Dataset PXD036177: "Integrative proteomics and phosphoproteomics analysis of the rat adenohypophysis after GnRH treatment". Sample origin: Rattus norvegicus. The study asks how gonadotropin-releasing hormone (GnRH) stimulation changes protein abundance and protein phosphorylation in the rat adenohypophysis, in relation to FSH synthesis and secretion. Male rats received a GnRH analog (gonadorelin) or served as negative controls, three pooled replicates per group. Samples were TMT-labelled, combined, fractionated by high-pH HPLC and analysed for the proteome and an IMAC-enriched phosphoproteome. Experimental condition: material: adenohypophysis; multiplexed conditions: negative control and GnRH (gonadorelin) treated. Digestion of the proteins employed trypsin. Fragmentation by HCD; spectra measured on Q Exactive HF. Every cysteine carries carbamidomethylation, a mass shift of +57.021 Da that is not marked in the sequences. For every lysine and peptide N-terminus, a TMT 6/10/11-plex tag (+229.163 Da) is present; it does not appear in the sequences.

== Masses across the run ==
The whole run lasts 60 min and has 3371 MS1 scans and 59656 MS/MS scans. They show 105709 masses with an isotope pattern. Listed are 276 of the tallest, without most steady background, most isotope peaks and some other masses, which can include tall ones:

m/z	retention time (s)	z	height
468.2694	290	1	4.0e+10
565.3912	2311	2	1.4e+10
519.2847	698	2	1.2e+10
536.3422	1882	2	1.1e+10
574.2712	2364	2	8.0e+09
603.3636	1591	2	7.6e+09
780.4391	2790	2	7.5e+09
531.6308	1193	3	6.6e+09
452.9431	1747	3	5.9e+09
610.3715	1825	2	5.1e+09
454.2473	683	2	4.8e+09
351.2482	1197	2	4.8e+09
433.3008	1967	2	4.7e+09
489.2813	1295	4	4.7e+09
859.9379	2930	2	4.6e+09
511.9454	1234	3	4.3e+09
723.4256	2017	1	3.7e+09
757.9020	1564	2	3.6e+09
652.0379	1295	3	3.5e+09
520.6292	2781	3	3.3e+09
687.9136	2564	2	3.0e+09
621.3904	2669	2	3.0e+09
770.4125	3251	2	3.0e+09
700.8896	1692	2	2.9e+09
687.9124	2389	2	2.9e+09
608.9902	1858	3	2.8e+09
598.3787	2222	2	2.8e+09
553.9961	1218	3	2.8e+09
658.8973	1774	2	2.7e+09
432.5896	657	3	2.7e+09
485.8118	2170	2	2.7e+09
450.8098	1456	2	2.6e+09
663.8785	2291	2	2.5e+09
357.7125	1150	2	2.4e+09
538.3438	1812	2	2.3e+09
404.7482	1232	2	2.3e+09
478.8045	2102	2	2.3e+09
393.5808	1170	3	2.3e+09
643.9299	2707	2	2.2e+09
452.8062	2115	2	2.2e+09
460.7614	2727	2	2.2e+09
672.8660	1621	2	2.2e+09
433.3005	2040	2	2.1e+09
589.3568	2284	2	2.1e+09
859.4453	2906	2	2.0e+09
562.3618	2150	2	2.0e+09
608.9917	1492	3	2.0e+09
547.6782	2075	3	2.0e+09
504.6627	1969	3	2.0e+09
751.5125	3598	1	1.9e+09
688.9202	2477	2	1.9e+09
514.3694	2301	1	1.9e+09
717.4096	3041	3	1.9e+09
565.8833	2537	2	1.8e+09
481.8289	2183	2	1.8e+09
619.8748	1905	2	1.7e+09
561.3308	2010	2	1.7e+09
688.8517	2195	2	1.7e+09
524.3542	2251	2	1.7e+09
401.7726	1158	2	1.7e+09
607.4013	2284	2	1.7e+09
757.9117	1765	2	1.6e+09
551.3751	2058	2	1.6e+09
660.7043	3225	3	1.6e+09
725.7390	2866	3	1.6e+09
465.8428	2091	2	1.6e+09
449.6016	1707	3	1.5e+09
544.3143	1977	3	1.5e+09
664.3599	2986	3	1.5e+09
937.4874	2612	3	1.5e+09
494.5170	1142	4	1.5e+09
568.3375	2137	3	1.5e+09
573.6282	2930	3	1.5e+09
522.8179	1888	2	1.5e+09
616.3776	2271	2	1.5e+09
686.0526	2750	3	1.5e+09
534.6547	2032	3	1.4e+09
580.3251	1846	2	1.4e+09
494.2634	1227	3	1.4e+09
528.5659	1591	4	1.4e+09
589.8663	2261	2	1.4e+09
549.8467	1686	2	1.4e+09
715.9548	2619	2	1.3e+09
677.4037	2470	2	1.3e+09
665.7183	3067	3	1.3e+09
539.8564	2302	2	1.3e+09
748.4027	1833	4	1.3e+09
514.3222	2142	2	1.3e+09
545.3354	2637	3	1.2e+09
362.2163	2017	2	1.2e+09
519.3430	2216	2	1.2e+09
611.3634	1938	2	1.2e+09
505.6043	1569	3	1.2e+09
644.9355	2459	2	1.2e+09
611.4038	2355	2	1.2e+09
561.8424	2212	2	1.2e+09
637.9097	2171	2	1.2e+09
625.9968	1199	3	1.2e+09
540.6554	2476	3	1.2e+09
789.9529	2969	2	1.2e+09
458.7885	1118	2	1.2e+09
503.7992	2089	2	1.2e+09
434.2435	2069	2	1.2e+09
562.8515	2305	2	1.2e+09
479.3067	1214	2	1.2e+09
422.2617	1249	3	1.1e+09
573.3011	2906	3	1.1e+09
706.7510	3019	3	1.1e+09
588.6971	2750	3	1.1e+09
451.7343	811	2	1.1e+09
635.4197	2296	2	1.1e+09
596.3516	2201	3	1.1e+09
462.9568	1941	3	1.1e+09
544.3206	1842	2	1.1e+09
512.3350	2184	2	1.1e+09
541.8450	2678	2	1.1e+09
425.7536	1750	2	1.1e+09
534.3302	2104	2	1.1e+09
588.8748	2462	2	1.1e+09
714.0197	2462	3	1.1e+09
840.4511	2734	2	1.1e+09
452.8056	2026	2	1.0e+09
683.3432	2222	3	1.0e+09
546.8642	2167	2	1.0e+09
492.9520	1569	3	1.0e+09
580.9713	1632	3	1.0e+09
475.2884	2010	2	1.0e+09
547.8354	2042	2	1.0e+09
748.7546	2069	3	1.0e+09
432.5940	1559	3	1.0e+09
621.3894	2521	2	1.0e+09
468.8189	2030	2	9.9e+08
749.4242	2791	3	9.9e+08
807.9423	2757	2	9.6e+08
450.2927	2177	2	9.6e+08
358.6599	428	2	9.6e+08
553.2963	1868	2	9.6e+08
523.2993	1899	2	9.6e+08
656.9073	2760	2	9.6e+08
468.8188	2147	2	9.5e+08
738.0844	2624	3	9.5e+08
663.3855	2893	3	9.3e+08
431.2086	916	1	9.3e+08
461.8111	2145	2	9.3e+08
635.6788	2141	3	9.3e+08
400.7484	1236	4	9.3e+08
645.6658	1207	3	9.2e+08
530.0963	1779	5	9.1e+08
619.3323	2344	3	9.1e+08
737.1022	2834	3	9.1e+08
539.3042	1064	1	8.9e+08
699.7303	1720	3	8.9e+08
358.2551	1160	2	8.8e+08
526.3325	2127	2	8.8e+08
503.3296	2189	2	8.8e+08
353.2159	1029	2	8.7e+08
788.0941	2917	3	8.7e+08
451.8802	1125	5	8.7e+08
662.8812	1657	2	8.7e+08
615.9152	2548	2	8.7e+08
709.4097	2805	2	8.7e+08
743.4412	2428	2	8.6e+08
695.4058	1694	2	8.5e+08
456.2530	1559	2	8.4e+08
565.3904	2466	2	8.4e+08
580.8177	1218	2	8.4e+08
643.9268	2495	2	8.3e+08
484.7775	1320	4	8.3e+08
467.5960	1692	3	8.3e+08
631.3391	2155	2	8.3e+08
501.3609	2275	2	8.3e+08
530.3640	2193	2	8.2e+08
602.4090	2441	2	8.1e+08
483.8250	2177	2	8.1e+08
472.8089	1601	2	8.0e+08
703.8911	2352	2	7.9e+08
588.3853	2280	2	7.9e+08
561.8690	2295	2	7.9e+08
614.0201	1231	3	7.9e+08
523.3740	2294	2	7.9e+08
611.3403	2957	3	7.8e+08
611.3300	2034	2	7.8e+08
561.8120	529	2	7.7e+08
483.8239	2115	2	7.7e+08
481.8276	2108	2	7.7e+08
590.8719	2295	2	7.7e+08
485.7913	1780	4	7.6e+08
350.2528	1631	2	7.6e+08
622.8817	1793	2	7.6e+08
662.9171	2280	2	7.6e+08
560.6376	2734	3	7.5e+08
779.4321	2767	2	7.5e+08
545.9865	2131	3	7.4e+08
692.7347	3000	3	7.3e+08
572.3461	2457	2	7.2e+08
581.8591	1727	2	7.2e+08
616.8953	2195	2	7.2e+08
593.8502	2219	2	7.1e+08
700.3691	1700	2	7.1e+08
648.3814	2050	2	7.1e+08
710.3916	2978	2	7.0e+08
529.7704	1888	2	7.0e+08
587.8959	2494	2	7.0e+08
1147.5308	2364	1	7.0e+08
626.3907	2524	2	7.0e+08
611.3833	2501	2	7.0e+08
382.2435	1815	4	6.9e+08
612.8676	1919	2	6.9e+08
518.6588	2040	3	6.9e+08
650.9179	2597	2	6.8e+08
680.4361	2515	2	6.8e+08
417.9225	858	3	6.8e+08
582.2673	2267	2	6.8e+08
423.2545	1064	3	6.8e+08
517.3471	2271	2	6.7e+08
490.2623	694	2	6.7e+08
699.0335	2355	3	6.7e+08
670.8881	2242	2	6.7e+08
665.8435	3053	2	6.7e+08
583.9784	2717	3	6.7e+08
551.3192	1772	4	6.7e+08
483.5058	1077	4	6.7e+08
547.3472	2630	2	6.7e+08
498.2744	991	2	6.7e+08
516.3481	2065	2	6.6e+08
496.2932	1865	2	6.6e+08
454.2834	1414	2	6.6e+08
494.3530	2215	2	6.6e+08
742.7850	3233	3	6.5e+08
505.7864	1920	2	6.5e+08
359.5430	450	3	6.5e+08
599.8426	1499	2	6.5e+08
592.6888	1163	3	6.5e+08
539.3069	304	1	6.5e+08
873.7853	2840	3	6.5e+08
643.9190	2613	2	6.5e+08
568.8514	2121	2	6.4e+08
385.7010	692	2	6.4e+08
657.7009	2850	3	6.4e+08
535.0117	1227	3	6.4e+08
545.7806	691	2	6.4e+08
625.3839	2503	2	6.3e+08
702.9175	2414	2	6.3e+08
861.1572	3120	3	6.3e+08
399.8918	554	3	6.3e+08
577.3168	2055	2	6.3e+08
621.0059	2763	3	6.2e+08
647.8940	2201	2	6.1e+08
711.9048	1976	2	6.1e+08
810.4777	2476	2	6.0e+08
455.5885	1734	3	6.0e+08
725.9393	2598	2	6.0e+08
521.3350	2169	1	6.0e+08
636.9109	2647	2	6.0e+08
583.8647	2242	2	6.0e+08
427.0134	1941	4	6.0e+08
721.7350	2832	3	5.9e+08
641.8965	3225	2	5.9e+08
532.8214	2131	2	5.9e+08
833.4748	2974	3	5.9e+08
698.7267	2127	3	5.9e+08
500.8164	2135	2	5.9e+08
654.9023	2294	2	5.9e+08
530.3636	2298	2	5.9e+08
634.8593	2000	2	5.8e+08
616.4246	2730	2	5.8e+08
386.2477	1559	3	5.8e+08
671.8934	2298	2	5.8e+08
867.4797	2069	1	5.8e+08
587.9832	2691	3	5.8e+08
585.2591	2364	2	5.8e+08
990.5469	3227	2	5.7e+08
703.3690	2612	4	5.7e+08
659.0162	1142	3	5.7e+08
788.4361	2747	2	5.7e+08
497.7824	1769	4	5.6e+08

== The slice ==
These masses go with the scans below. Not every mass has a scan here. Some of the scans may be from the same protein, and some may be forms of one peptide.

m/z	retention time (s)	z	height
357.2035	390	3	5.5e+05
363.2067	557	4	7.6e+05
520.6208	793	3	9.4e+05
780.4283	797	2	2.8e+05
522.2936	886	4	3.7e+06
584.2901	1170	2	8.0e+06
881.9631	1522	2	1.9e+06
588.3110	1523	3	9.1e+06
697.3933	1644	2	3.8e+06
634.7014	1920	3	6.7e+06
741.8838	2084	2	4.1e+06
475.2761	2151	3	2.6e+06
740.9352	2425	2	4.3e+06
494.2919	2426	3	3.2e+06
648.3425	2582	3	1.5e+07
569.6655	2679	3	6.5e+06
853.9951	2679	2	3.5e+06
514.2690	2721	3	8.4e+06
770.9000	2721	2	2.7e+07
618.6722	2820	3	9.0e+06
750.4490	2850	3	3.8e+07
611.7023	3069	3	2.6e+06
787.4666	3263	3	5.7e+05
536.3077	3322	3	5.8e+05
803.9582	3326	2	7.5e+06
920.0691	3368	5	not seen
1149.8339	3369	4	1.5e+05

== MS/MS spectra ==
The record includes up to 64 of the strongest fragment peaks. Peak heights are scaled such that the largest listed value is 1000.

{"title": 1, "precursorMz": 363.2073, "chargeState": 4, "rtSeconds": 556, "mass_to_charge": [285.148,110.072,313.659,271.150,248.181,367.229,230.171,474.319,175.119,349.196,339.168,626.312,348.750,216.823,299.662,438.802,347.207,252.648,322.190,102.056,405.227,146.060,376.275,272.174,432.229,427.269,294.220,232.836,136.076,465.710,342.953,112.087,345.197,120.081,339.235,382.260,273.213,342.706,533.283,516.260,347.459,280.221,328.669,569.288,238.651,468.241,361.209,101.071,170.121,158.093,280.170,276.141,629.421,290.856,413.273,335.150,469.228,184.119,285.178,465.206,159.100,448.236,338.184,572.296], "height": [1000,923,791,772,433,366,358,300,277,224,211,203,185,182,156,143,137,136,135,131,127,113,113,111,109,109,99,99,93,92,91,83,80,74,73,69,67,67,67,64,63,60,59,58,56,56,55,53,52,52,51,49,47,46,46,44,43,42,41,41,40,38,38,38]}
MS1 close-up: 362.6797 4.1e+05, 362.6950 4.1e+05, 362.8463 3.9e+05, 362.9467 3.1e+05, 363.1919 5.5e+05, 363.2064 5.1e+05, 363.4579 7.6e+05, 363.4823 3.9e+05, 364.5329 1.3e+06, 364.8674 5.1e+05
Ions assigned:
175.119	y1 +R
322.190	y2 +F
469.228	y3 +M[Oxidation]
294.220	b1^2 +K
427.269	b3^2 +HE
285.178	b3^3
158.093	y1-NH3
405.227	y3-CH4SO
533.283	y4-CH4SO
347.207	prec-CH4SO^4
101.071	imm Q
102.056	imm E
110.072	imm H
112.087	imm R-NH3
120.081	imm F
230.171	tag ion
347.459	prec-CH4SO^4 13C
Likeliest peptide: KHEQM[Oxidation]FR 0.95

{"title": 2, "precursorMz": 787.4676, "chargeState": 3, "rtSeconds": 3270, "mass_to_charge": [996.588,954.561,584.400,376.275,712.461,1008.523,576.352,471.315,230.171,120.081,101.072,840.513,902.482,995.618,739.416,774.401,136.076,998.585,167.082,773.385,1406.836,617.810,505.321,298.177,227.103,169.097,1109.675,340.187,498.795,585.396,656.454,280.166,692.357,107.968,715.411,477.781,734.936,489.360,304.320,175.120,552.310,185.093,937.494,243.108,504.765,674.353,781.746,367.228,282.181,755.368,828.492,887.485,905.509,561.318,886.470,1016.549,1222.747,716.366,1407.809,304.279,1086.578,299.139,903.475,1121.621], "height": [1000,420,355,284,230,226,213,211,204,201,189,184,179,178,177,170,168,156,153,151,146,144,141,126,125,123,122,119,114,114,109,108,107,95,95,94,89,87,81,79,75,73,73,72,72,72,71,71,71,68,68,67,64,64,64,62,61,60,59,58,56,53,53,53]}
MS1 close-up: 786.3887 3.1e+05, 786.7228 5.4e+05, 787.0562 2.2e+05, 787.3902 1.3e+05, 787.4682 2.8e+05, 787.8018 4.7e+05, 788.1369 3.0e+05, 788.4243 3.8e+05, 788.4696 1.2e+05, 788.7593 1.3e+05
Ions assigned:
175.120	y1 +R
715.411	y6
828.492	y7 +L
996.588	y9 +PA
498.795	y9^2
1109.675	y10 +L
1222.747	y11 +L
1406.836	y13 +PS
471.315	b2 +QI
584.400	b3 +I
712.461	b4 +Q
840.513	b5 +Q
954.561	b6 +N
1121.621	b8-NH3
280.166	int. PSL-H2O
282.181	int. LPA
298.177	int. PSL
101.072	imm Q
230.171	tag ion
Likeliest peptide: QIIQQNPSLLPALLQ[Deamidated]QIGR 0.50; QIIQQNPSLLPALLQQ[Deamidated]IGR 0.45
The site of the modification is ambiguous.

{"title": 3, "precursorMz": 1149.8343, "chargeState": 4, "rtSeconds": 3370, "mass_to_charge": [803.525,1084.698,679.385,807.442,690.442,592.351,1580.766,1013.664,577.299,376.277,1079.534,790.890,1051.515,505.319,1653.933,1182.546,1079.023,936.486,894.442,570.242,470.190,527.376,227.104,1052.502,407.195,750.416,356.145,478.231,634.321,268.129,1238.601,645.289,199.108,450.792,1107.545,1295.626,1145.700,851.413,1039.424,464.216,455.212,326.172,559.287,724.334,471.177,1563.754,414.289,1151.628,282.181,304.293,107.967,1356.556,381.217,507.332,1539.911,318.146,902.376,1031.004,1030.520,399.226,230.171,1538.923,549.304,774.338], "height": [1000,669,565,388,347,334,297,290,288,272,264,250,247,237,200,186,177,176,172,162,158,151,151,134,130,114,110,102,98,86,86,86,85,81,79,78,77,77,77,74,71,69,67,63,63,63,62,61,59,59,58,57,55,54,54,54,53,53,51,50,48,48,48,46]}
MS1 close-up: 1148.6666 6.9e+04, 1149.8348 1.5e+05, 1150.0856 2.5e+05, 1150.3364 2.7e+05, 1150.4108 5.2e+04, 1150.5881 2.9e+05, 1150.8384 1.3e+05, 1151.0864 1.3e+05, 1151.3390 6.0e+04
Ions assigned:
376.277	y1 +K
505.319	y2 +E
592.351	y3 +S
679.385	y4 +S
750.416	y5 +A
807.442	y6 +G
936.486	y7 +E
1051.515	y8 +D
1182.546	y9 +M
1295.626	y10 +L
1580.766	y13 +PTS
790.890	y13^2
1107.545	y20^2
414.289	b2 +AL
527.376	b3 +L
690.442	b4 +Y
803.525	b5 +L
1013.664	b7 +PI
1084.698	b8 +A
1653.933	b13
1563.754	y13-NH3
199.108	int. PT
227.104	int. PE
282.181	int. PIA
318.146	int. PYG
326.172	int. PEV
356.145	int. PEE
399.226	int. PTSL
407.195	int. PPPD
455.212	int. PEVE
470.190	int. PEEN
478.231	int. PPPDA
570.242	int. PEVED
577.299	int. PPPDAV
645.289	int. PTSLMD
230.171	tag ion
Likeliest peptide: ALLYLPIAPEVEDPEENPYGPPPDAVPTSLMDEGASSEK 0.99

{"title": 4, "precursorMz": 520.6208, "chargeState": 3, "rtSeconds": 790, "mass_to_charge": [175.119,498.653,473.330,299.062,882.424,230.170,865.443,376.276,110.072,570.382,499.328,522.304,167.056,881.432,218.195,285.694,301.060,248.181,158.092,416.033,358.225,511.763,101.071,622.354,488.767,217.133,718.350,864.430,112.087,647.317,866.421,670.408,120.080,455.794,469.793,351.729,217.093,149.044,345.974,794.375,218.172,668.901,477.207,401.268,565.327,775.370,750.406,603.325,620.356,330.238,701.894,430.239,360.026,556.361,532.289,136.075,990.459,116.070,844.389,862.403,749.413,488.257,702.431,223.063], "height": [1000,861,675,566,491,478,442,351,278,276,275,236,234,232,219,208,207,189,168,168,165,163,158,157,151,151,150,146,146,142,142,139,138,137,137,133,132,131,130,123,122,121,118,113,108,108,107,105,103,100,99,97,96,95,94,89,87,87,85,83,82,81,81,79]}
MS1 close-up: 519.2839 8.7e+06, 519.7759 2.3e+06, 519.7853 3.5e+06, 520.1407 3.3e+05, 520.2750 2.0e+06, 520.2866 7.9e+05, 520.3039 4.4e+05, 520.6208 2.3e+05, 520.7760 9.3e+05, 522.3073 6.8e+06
Ions assigned:
376.276	y1 +K
473.330	y2 +P
570.382	y3 +P
285.694	y3^2
358.225	b1 +Q
532.289	b3 +SS
603.325	b4 +A
718.350	b5 +D
775.370	b6 +G
862.403	b7 +S
990.459	b8 +Q
844.389	b7-H2O
101.071	imm Q
230.170	tag ion
Likeliest peptide: QSSADGSQPPK 0.99

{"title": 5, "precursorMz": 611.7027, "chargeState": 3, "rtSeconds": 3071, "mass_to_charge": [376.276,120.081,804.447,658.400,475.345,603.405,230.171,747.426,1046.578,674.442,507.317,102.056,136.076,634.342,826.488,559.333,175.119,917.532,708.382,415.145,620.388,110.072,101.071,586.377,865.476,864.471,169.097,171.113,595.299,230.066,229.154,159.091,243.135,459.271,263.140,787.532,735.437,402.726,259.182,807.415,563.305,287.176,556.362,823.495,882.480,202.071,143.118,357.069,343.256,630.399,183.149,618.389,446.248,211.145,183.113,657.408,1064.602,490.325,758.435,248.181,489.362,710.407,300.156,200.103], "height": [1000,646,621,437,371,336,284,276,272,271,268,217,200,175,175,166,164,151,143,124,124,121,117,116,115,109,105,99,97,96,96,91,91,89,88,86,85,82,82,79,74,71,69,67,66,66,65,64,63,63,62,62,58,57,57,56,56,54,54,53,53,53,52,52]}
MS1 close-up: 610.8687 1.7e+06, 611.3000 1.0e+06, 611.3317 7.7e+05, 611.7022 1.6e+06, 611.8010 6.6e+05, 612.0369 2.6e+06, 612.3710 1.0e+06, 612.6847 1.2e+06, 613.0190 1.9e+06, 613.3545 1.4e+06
Ions assigned:
376.276	y1 +K
475.345	y2 +V
603.405	y3 +Q
674.442	y4 +A
787.532	y5 +L
563.305	b3 +FAD
634.342	b4 +A
747.426	b5 +L
804.447	b6 +G
917.532	b7 +L
1046.578	b8 +E
586.377	y3-NH3
143.118	int. LG-CO
171.113	int. LG
200.103	int. AQ
243.135	int. LE
300.156	int. DAL
101.071	imm Q
102.056	imm E
120.081	imm F
230.171	tag ion
Likeliest peptide: FADALGLELAQVK 0.99

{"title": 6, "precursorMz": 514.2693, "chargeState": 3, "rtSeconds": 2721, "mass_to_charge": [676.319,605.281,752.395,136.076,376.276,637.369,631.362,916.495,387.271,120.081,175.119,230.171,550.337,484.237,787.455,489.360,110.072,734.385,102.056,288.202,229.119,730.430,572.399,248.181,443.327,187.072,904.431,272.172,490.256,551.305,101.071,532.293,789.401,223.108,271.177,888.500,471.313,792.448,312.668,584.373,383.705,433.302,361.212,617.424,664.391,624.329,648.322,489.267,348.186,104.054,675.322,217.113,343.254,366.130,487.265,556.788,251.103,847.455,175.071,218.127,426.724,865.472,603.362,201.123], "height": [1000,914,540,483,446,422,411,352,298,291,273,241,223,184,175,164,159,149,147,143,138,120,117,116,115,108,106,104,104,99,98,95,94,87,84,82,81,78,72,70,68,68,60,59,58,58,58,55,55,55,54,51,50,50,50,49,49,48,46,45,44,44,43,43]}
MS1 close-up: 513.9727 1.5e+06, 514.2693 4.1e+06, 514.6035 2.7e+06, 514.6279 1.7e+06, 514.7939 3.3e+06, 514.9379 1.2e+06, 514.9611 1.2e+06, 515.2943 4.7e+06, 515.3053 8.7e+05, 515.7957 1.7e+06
Ions assigned:
175.119	y1 +R
288.202	y2 +I
387.271	y3 +V
550.337	y4 +Y
637.369	y5 +S
752.395	y6 +D
865.472	y7 +L
361.212	b1 +M
490.256	b2 +E
605.281	b3 +D
676.319	b4 +A
789.401	b5 +L
904.431	b6 +D
271.177	y2-NH3
734.385	y6-H2O
648.322	a4
187.072	int. DA
201.123	int. LD-CO
223.108	int. SY-CO
229.119	int. LD
251.103	int. SY
366.130	int. DSY
102.056	imm E
104.054	imm M
136.076	imm Y
230.171	tag ion
Likeliest peptide: MEDALDSYVIR 0.99

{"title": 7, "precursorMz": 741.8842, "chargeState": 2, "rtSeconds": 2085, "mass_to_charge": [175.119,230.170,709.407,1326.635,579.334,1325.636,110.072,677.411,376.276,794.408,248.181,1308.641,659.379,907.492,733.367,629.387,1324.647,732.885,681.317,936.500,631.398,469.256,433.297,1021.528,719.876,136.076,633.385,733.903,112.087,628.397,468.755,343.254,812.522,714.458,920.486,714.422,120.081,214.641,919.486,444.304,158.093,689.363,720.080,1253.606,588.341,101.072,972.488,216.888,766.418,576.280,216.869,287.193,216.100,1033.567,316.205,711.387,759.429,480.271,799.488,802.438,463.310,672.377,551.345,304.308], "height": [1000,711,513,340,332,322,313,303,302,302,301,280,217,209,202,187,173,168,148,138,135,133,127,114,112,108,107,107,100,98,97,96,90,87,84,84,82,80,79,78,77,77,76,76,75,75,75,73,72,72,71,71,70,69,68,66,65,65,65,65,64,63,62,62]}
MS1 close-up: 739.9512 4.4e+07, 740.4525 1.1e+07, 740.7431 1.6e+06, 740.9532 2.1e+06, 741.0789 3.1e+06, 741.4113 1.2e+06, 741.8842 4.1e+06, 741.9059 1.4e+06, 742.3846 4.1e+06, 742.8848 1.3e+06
Ions assigned:
175.119	y1 +R
576.280	y5
689.363	y6 +I
802.438	y7 +L
287.193	b1 +G
681.317	b4 +SCF
794.408	b5 +L
907.492	b6 +I
1021.528	b7 +N
1308.641	b10 +TAD
158.093	y1-NH3
732.885	prec-H2O^2
733.367	prec-NH3^2
112.087	imm R-NH3
120.081	imm F
230.170	tag ion
Likeliest peptide: GSCFLINTADR 0.99

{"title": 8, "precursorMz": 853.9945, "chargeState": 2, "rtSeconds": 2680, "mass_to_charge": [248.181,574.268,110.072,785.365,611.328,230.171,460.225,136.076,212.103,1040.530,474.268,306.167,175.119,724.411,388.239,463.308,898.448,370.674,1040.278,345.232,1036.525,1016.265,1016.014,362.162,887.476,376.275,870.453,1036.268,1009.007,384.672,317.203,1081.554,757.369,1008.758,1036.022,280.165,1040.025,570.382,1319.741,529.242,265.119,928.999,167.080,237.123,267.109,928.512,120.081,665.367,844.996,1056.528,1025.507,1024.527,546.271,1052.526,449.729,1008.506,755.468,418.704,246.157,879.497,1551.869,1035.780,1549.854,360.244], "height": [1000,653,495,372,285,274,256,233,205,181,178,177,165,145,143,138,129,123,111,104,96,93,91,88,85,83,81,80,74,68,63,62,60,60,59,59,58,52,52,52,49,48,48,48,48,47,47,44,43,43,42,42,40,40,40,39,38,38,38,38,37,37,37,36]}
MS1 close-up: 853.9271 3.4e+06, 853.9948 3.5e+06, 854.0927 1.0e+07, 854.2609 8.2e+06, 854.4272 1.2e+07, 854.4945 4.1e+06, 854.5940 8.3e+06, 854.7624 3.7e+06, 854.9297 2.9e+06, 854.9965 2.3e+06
Ions assigned:
376.275	y1 +K
463.308	y2 +S
665.367	y4 +SD
879.497	y6 +TL
1319.741	y10
317.203	b1 +S
388.239	b2 +A
360.244	a2
230.171	tag ion
Likeliest peptide: SAPVMLTLSDSK 0.90

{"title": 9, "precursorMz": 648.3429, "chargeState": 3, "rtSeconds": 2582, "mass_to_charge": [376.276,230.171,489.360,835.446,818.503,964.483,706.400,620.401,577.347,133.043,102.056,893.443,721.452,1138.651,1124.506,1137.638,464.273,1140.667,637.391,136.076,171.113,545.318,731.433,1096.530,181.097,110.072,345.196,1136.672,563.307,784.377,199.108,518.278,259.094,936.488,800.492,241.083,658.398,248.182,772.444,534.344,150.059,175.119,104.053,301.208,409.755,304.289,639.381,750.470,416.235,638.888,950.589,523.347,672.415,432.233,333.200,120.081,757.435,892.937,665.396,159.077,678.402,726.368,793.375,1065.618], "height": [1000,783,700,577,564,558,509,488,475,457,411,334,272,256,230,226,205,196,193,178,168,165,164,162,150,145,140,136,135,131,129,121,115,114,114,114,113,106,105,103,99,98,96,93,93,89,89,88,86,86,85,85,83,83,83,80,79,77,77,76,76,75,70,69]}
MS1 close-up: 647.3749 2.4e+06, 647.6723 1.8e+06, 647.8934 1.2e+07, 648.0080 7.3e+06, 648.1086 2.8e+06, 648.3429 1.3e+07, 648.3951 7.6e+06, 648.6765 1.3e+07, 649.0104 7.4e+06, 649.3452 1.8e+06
Ions assigned:
376.276	y1 +K
489.360	y2 +L
620.401	y3 +M
721.452	y4 +T
818.503	y5 +P
409.755	y5^2
301.208	b1 +A
464.273	b2 +Y
706.400	b4 +LE
835.446	b5 +E
964.483	b6 +E
1124.506	b7 +C
800.492	y5-H2O
678.402	a4
936.488	a6
171.113	int. PT-CO
181.097	int. PT-H2O
199.108	int. PT
241.083	int. EE-H2O
259.094	int. EE
102.056	imm E
104.053	imm M
133.043	imm C(cam)
136.076	imm Y
230.171	tag ion
Likeliest peptide: AYLEEECPTMLK with an M+1 precursor 0.99

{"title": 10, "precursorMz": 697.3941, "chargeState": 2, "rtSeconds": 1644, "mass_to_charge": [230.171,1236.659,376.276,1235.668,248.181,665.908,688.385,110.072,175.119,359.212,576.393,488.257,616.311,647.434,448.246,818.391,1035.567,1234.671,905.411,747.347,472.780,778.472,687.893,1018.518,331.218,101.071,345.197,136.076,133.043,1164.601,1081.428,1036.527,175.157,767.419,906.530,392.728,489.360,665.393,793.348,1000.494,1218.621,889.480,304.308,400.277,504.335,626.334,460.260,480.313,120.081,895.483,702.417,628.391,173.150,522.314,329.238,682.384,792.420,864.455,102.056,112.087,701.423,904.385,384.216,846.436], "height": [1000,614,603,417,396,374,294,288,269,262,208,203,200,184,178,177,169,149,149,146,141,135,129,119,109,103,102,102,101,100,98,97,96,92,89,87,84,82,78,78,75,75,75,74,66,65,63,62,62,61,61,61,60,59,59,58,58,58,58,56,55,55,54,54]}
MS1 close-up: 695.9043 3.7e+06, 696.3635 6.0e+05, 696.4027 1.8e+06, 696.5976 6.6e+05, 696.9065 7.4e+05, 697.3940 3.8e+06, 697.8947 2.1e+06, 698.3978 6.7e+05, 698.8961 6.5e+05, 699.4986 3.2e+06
Ions assigned:
376.276	y1 +K
489.360	y2 +I
576.393	y3 +S
647.434	y4 +A
778.472	y5 +M
906.530	y6 +Q
1035.567	y7 +E
359.212	b1 +E
488.257	b2 +E
616.311	b3 +Q
747.347	b4 +M
818.391	b5 +A
905.411	b6 +S
1018.518	b7 +I
1000.494	b7-H2O
331.218	a1
460.260	a2
688.385	prec-H2O^2
101.071	imm Q
102.056	imm E
230.171	tag ion
Likeliest peptide: EEQMASIK 0.99

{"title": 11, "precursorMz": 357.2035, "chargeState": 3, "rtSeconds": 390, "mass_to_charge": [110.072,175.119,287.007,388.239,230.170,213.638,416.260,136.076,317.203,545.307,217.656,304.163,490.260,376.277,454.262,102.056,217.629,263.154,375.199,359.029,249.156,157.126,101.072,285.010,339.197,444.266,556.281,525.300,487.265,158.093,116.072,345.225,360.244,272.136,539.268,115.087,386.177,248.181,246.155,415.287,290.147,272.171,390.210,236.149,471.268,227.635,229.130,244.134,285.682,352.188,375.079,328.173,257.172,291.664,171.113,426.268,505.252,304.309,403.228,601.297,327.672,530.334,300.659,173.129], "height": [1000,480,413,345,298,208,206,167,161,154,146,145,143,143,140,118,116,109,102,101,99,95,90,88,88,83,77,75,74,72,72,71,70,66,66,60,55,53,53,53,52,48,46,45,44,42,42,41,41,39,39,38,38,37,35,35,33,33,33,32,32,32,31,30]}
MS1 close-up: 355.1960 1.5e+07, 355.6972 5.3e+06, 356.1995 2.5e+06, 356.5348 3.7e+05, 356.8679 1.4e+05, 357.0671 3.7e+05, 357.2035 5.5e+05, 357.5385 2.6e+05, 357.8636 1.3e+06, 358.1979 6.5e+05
Ions assigned:
175.119	y1 +R
246.155	y2 +A
345.225	y3 +V
416.260	y4 +A
545.307	y5 +E
317.203	b1 +S
388.239	b2 +A
525.300	b3 +H
263.154	b3^2
327.672	b4^2 +E
158.093	y1-NH3
229.130	y2-NH3
360.244	a2
171.113	int. AV
102.056	imm E
110.072	imm H
230.170	tag ion
Likeliest peptide: SAHEAVAR 0.99

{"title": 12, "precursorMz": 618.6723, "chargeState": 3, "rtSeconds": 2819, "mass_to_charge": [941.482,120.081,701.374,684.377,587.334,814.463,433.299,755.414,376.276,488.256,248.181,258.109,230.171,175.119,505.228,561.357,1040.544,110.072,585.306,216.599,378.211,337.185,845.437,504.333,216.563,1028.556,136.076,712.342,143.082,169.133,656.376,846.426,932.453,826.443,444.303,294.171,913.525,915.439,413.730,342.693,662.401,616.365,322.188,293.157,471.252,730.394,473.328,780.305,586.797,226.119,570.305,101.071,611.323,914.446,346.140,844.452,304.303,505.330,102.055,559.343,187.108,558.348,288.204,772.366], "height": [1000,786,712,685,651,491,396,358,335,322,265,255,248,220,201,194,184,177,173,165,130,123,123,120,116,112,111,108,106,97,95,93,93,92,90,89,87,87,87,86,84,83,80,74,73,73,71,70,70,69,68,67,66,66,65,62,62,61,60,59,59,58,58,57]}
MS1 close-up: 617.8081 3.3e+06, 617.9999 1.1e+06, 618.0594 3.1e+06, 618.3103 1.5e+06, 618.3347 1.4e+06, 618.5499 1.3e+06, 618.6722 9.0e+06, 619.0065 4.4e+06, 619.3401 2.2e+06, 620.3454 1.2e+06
Ions assigned:
175.119	y1 +R
288.204	y2 +L
587.334	y5 +PMA
294.171	y5^2
701.374	y6 +N
814.463	y7 +I
913.525	y8 +V
1028.556	y9 +D
488.256	b2 +EE
585.306	b3 +P
684.377	b4 +V
755.414	b5 +A
826.443	b6 +A
941.482	b7 +D
1040.544	b8 +V
570.305	y5-NH3
143.082	int. AA
258.109	int. AAD
102.055	imm E
230.171	tag ion
Likeliest peptide: EEPVAADVINPMALR 0.99

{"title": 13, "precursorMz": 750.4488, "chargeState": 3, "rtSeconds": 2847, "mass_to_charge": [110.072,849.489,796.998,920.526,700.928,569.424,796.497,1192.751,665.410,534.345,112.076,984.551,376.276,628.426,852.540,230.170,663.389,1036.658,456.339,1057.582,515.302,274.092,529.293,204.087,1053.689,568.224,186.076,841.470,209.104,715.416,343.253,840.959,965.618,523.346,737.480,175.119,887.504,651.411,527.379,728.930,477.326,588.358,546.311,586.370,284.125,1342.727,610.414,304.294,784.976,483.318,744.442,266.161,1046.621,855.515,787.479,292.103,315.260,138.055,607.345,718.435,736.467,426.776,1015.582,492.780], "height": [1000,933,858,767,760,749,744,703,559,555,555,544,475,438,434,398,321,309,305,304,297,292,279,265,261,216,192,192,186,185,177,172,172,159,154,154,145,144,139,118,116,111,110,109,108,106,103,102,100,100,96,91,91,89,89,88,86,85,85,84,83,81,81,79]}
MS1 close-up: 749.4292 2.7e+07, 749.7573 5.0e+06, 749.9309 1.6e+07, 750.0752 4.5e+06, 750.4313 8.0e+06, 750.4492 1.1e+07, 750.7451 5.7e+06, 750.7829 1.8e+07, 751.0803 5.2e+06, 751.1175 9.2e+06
Ions assigned: no ion series assigned
Likeliest peptide: no confident match

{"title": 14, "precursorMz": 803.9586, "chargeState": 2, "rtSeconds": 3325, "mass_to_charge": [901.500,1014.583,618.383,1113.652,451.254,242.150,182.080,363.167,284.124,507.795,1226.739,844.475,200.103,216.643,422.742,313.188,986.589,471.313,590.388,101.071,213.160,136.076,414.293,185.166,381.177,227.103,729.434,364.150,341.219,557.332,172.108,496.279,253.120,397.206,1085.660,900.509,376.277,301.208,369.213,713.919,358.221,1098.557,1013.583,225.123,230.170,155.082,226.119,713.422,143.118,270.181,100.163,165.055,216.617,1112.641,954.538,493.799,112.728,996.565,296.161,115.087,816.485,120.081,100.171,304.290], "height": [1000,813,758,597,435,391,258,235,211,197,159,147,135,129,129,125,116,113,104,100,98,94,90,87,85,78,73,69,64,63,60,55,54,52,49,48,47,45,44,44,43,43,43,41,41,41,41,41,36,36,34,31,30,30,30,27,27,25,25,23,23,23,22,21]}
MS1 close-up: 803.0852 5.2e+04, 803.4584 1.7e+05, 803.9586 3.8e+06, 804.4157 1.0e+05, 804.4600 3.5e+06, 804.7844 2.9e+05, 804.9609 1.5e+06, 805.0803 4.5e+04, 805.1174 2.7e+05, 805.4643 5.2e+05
Ions assigned:
182.080	y1 +Y
253.120	y2 +A
381.177	y3 +Q
301.208	b1 +A
414.293	b2 +L
471.313	b3 +G
618.383	b4 +F
844.475	b6 +PE
901.500	b7 +G
1014.583	b8 +L
1113.652	b9 +V
1226.739	b10 +I
363.167	y3-H2O
364.150	y3-NH3
996.565	b8-H2O
590.388	a4
816.485	a6
986.589	a8
1085.660	a9
172.108	int. QA-CO
185.166	int. LV-CO
200.103	int. QA
213.160	int. LV
227.103	int. PE
242.150	int. IQ
270.181	int. GLV
284.124	int. PEG
313.188	int. IQA
341.219	int. VIQ
397.206	int. PEGL
496.279	int. PEGLV
101.071	imm Q
120.081	imm F
136.076	imm Y
230.170	tag ion
Likeliest peptide: ALGFPEGLVIQAY 0.99

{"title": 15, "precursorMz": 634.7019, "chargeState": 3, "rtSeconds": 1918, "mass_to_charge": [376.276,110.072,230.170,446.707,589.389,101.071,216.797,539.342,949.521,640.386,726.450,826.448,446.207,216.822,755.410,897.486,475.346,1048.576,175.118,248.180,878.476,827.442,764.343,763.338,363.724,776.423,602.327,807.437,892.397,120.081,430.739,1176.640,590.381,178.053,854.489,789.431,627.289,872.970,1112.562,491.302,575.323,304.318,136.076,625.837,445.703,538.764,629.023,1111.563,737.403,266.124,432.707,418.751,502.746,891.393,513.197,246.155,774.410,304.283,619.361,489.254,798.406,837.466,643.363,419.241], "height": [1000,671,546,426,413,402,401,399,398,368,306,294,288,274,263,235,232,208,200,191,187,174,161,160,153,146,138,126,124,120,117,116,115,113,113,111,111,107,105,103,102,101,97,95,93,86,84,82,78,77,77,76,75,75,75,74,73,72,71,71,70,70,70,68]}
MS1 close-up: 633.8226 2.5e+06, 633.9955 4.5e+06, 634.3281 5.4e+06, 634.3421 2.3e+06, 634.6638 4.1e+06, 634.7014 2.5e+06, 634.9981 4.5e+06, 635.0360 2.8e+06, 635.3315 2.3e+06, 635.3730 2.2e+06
Ions assigned:
376.276	y1 +K
475.346	y2 +V
589.389	y3 +N
726.450	y4 +H
363.724	y4^2
854.489	y5 +Q
619.361	b3 +FIE
807.437	b5 +TS
878.476	b6 +A
949.521	b7 +A
1048.576	b8 +V
1176.640	b9 +Q
837.466	y5-NH3
419.241	y5-NH3^2
789.431	b5-H2O
755.410	b12-NH3^2
629.023	prec-NH3^3
101.071	imm Q
110.072	imm H
120.081	imm F
230.170	tag ion
Likeliest peptide: FIETSAAVQHNVK 0.99

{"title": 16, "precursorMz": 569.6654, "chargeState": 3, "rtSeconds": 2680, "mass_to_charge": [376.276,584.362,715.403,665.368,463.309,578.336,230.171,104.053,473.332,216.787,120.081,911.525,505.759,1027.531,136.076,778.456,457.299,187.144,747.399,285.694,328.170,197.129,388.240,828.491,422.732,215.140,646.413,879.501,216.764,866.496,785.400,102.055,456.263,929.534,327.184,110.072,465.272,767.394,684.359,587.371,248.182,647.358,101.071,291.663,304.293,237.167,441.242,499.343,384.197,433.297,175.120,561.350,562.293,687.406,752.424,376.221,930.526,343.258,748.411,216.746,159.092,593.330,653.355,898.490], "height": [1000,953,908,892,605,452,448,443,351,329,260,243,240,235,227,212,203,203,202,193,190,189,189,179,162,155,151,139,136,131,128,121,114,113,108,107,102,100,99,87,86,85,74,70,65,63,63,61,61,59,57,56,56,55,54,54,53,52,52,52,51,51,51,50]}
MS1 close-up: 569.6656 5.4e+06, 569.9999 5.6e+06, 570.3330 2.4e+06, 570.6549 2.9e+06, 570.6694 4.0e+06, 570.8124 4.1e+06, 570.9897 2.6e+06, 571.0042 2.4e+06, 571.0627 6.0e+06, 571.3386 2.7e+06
Same neutral mass as scan 8, at another charge and at about the same time. Shared peaks include scan 8's b2, y1, y2, y4 and y6.
Ions assigned:
376.276	y1 +K
463.309	y2 +S
578.336	y3 +D
665.368	y4 +S
778.456	y5 +L
879.501	y6 +T
388.240	b2 +SA
584.362	b4 +PV
715.403	b5 +M
828.491	b6 +L
929.534	b7 +T
647.358	y4-H2O
911.525	b7-H2O
457.299	a3
687.406	a5
187.144	int. LT-CO
197.129	int. PV
215.140	int. LT
328.170	int. PVM
104.053	imm M
230.171	tag ion
Likeliest peptide: SAPVMLTLSDSK 0.99
Likely interfering peptide: GVLFYGPPGCGK (3+), giving y2 433.297, b3 499.343, y3 593.330, b4 646.413, y5 747.399, b6 866.496

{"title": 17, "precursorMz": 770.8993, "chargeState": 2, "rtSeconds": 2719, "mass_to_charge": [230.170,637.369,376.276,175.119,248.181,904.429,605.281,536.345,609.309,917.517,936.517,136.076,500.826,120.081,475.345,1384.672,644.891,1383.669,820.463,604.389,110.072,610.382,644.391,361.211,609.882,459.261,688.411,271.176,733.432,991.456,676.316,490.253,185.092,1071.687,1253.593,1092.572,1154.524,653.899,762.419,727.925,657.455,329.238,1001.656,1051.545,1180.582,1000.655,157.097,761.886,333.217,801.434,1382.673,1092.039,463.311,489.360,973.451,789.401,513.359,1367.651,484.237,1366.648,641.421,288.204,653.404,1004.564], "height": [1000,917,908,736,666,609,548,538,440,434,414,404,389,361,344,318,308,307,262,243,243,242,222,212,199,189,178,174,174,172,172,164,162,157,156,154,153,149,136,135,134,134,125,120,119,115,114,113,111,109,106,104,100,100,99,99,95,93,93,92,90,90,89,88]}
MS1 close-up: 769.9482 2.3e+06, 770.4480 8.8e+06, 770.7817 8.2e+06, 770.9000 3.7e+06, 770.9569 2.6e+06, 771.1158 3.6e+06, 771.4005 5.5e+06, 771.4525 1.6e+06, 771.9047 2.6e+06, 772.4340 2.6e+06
The same neutral mass as scan 6, in a different charge state and at about the same time. Recurring here: scan 6's b2, b3, b4, b5, b6, y1, y2 and y5.
Ions assigned:
175.119	y1 +R
288.204	y2 +I
637.369	y5 +SYV
936.517	y8 +ALD
1051.545	y9 +D
1180.582	y10 +E
361.211	b1 +M
490.253	b2 +E
605.281	b3 +D
676.316	b4 +A
789.401	b5 +L
904.429	b6 +D
991.456	b7 +S
1154.524	b8 +Y
1253.593	b9 +V
271.176	y2-NH3
973.451	b7-H2O
333.217	a1
761.886	prec-H2O^2
136.076	imm Y
230.170	tag ion
Likeliest peptide: MEDALDSYVIR 0.99

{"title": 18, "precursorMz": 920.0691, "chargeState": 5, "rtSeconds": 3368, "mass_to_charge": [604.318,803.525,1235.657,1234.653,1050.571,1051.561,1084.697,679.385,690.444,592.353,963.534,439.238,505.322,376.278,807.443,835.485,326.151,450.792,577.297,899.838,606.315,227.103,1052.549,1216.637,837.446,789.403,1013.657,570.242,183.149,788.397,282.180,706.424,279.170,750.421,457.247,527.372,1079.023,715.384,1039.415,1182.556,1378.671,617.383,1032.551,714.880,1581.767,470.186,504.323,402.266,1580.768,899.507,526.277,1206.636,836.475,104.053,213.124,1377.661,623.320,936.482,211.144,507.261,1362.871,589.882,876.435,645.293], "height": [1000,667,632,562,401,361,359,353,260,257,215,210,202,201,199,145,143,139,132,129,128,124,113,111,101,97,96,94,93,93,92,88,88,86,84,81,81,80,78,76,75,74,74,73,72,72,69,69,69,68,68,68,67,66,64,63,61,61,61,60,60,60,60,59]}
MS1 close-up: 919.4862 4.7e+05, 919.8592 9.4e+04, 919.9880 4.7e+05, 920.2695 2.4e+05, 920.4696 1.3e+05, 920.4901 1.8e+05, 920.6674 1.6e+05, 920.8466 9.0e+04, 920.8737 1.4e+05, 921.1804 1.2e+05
The same neutral mass as scan 3, in a different charge state and at about the same time. The peaks in common include scan 3's y2, y3, y4, y5, y6, y7, y9 and y13.
Ions assigned:
376.278	y1 +K
505.322	y2 +E
592.353	y3 +S
679.385	y4 +S
750.421	y5 +A
807.443	y6 +G
936.482	y7 +E
1182.556	y9 +MD
1580.768	y13
1079.023	y19^2
527.372	b3 +ALL
690.444	b4 +Y
803.525	b5 +L
1013.657	b7 +PI
1084.697	b8 +A
282.180	int. PIA
470.186	int. PEEN
570.242	int. PEVED
577.297	int. PPPDAV
645.293	int. PTSLMD
104.053	imm M
1581.767	y13 13C
Likeliest peptide: ALLYLPIAPEVEDPEENPYGPPPDAVPTSLMDEGASSEK 0.90

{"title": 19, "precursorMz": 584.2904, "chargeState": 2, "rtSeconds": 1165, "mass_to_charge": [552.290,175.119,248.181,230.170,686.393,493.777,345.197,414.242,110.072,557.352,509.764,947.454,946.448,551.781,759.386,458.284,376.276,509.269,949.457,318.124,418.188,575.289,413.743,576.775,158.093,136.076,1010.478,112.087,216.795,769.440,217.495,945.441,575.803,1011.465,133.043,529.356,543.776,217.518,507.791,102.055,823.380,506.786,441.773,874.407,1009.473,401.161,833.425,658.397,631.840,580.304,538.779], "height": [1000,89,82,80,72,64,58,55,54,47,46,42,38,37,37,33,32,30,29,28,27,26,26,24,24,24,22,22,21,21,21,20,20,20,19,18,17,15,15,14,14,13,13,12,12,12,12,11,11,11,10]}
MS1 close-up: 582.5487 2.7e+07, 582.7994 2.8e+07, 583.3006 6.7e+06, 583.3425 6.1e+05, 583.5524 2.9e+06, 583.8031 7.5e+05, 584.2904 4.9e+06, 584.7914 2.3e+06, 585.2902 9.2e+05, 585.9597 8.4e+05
Ions assigned:
175.119	y1 +R
823.380	y6
345.197	b1 +D
458.284	b2 +L
557.352	b3 +V
686.393	b4 +E
833.425	b5 +M[Oxidation]
158.093	y1-NH3
318.124	y2-NH3
418.188	y3-CH4SO
759.386	y6-CH4SO
529.356	a3
658.397	a4
552.290	prec-CH4SO^2
575.289	prec-H2O^2
102.055	imm E
112.087	imm R-NH3
133.043	imm C(cam)
230.170	tag ion
Likeliest peptide: DLVEM[Oxidation]CR 0.99

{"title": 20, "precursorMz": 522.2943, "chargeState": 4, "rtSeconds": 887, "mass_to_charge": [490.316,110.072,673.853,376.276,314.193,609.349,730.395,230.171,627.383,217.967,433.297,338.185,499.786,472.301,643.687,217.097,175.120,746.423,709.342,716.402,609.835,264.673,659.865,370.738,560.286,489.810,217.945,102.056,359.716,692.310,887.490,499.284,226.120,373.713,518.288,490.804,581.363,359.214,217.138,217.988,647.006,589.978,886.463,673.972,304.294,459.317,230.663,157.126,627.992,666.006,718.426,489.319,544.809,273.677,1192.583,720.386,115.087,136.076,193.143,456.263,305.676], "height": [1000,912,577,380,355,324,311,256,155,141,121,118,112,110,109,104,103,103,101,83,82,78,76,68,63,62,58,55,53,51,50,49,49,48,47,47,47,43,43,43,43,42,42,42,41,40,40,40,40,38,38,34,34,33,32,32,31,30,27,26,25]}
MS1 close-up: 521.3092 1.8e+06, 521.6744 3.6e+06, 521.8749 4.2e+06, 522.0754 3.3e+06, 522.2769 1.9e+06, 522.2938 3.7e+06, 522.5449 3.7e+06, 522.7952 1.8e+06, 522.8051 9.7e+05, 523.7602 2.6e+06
Ions assigned:
376.276	y1 +K
433.297	y2 +G
490.316	y3 +G
627.383	y4 +H
314.193	y4^2
370.738	y5^2 +L
560.286	b3 +NTD
544.809	b6^2 +KNG
673.853	b8^2 +EE
730.395	b9^2 +L
305.676	y4-NH3^2
102.056	imm E
110.072	imm H
230.171	tag ion
Likeliest peptide: NTDKNGEELHGGK 0.99

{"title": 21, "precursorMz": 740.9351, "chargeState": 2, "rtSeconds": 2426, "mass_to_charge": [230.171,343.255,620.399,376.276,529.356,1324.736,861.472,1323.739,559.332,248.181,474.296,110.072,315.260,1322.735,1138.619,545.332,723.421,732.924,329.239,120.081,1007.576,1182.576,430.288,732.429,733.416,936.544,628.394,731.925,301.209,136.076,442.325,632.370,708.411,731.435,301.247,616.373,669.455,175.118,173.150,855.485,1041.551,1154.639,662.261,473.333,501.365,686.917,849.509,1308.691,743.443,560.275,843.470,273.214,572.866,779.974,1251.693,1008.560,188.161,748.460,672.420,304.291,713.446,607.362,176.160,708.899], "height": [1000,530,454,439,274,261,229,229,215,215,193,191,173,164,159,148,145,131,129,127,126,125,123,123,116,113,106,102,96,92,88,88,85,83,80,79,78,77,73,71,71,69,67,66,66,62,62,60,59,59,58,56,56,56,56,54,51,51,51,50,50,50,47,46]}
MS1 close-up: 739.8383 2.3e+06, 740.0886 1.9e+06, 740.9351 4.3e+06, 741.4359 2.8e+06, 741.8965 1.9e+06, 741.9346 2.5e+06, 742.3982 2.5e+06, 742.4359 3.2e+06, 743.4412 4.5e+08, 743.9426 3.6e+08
Ions assigned:
376.276	y1 +K
620.399	y3 +PF
748.460	y4 +Q
849.509	y5 +T
936.544	y6 +S
1007.576	y7 +A
1138.619	y8 +M
343.255	b1 +L
474.296	b2 +M
545.332	b3 +A
632.370	b4 +S
733.416	b5 +T
861.472	b6 +Q
731.435	y4-NH3
843.470	b6-H2O
315.260	a1
731.925	prec-H2O^2
732.429	prec-NH3^2
120.081	imm F
230.171	tag ion
732.924	prec-NH3^2 13C
Likeliest peptide: LMASTQPFK 0.99

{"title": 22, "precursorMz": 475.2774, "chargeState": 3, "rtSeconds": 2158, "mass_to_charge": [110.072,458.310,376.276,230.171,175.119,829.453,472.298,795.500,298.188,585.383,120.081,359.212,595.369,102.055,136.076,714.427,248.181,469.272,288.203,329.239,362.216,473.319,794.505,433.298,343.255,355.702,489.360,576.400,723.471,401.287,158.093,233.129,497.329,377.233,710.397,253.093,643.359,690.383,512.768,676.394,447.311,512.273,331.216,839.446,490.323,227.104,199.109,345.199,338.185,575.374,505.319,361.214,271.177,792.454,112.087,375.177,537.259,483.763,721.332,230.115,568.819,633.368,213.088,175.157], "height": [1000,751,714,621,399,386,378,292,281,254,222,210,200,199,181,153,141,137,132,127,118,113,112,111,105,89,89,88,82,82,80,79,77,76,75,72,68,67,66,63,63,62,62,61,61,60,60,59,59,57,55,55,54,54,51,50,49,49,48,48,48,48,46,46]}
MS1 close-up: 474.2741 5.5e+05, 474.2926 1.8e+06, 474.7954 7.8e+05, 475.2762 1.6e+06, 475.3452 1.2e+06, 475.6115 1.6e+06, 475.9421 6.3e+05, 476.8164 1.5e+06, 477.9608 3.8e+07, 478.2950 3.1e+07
Ions assigned:
175.119	y1 +R
288.203	y2 +L
401.287	y3 +L
458.310	y4 +G
595.369	y5 +H
298.188	y5^2
710.397	y6 +D
355.702	y6^2
839.446	y7 +E
359.212	b1 +E
472.298	b2 +L
585.383	b3 +L
714.427	b4 +E
829.453	b5 +D
483.763	b6^2 +H
512.273	b7^2 +G
158.093	y1-NH3
271.177	y2-NH3
331.216	a1
469.272	prec-H2O^3
253.093	int. DH
102.055	imm E
110.072	imm H
112.087	imm R-NH3
230.171	tag ion
Likeliest peptide: ELLEDHGLLR 0.99

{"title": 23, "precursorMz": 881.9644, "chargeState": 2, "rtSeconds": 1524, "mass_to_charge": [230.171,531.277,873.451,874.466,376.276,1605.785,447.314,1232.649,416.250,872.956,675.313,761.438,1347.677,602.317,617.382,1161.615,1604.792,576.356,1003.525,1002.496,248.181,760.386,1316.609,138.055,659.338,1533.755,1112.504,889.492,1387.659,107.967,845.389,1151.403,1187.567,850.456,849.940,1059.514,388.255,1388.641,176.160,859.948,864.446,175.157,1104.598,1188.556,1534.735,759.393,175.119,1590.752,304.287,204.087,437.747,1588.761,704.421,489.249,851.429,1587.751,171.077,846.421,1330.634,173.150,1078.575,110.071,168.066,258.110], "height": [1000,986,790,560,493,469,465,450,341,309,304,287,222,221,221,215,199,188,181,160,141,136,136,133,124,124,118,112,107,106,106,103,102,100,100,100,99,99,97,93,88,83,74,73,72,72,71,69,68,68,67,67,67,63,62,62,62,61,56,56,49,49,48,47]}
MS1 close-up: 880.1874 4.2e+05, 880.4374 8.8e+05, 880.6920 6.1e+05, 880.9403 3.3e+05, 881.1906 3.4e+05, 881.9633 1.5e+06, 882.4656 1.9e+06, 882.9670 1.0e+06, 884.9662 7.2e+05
Ions assigned:
376.276	y1 +K
447.314	y2 +A
576.356	y3 +E
704.421	y4 +Q
761.438	y5 +G
889.492	y6 +Q
1003.525	y7 +N
1104.598	y8 +T
1161.615	y9 +G
1232.649	y10 +A
1347.677	y11 +D
416.250	b1 +W
531.277	b2 +D
602.317	b3 +A
659.338	b4 +G
760.386	b5 +T
1002.496	b7 +NQ
1059.514	b8 +G
1187.567	b9 +Q
1316.609	b10 +E
1387.659	b11 +A
1330.634	y11-NH3
388.255	a1
872.956	prec-H2O^2
873.451	prec-NH3^2
258.110	int. QE
230.171	tag ion
Likeliest peptide: WDAGTNQGQEAK 0.99

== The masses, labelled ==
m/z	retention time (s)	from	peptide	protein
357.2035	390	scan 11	SAHEAVAR	Ppp1r3d
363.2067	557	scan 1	KHEQM[Oxidation]FR	Grin1 (or a close relative)
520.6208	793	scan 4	QSSADGSQPPK	Rbbp5
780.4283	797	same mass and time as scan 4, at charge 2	QSSADGSQPPK	Rbbp5
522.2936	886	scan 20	NTDKNGEELHGGK	Vps35
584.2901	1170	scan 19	DLVEM[Oxidation]CR	Vps35
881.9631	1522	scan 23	WDAGTNQGQEAK	Washc2
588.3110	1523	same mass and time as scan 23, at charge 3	WDAGTNQGQEAK	Washc2
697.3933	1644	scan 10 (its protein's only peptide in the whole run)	EEQMASIK	Ing3 (rests on one peptide)
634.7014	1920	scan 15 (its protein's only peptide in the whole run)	FIETSAAVQHNVK	Gem (rests on one peptide)
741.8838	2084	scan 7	GSCFLINTADR	Rbbp5
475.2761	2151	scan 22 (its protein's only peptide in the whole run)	ELLEDHGLLR	Dhx34 (rests on one peptide)
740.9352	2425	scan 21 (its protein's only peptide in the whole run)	LMASTQPFK	Parn (rests on one peptide)
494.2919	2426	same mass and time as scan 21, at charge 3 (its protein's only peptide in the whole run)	LMASTQPFK	Parn (rests on one peptide)
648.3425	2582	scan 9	AYLEEECPTMLK with an M+1 precursor	Azgp1
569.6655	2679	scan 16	SAPVMLTLSDSK	Rbbp5
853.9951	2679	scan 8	SAPVMLTLSDSK	Rbbp5
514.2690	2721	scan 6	MEDALDSYVIR	Pcca
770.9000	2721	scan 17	MEDALDSYVIR	Pcca
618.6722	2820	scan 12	EEPVAADVINPMALR	Sart1
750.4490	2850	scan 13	unknown	-
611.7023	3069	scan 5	FADALGLELAQVK	Ppp1r3d
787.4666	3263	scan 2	QIIQQNPSLLPALLQ[Deamidated]QIGR (site uncertain)	Rad23b
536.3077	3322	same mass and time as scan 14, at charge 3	ALGFPEGLVIQAY	Rad23b
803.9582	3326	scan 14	ALGFPEGLVIQAY	Rad23b
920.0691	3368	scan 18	ALLYLPIAPEVEDPEENPYGPPPDAVPTSLMDEGASSEK	Rbbp5
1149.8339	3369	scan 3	ALLYLPIAPEVEDPEENPYGPPPDAVPTSLMDEGASSEK	Rbbp5

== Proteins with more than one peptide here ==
- Scans 2 and 14: 2 peptides of UV excision repair protein RAD23 homolog B (Rad23b, Q4KMA2). These scans cover residues 290-308 and 381-393 of its 415 residues.
- Scans 3, 4, 7, 8, 16 and 18: 4 peptides of Retinoblastoma-binding protein 5 (Rbbp5, A6IC52). These scans cover residues 130-141, 210-220, 398-436 and 439-449 of its 538 residues.
- Scans 5 and 11: 2 peptides of Protein phosphatase 1 regulatory subunit (Ppp1r3d, D3ZZ26). These scans cover residues 85-97 and 195-202 of its 279 residues.
- Scans 19 and 20: 2 peptides of Vacuolar protein sorting-associated protein 35 (Vps35, A0A8I6AI89). These scans cover residues 132-138 and 682-694 of its 796 residues.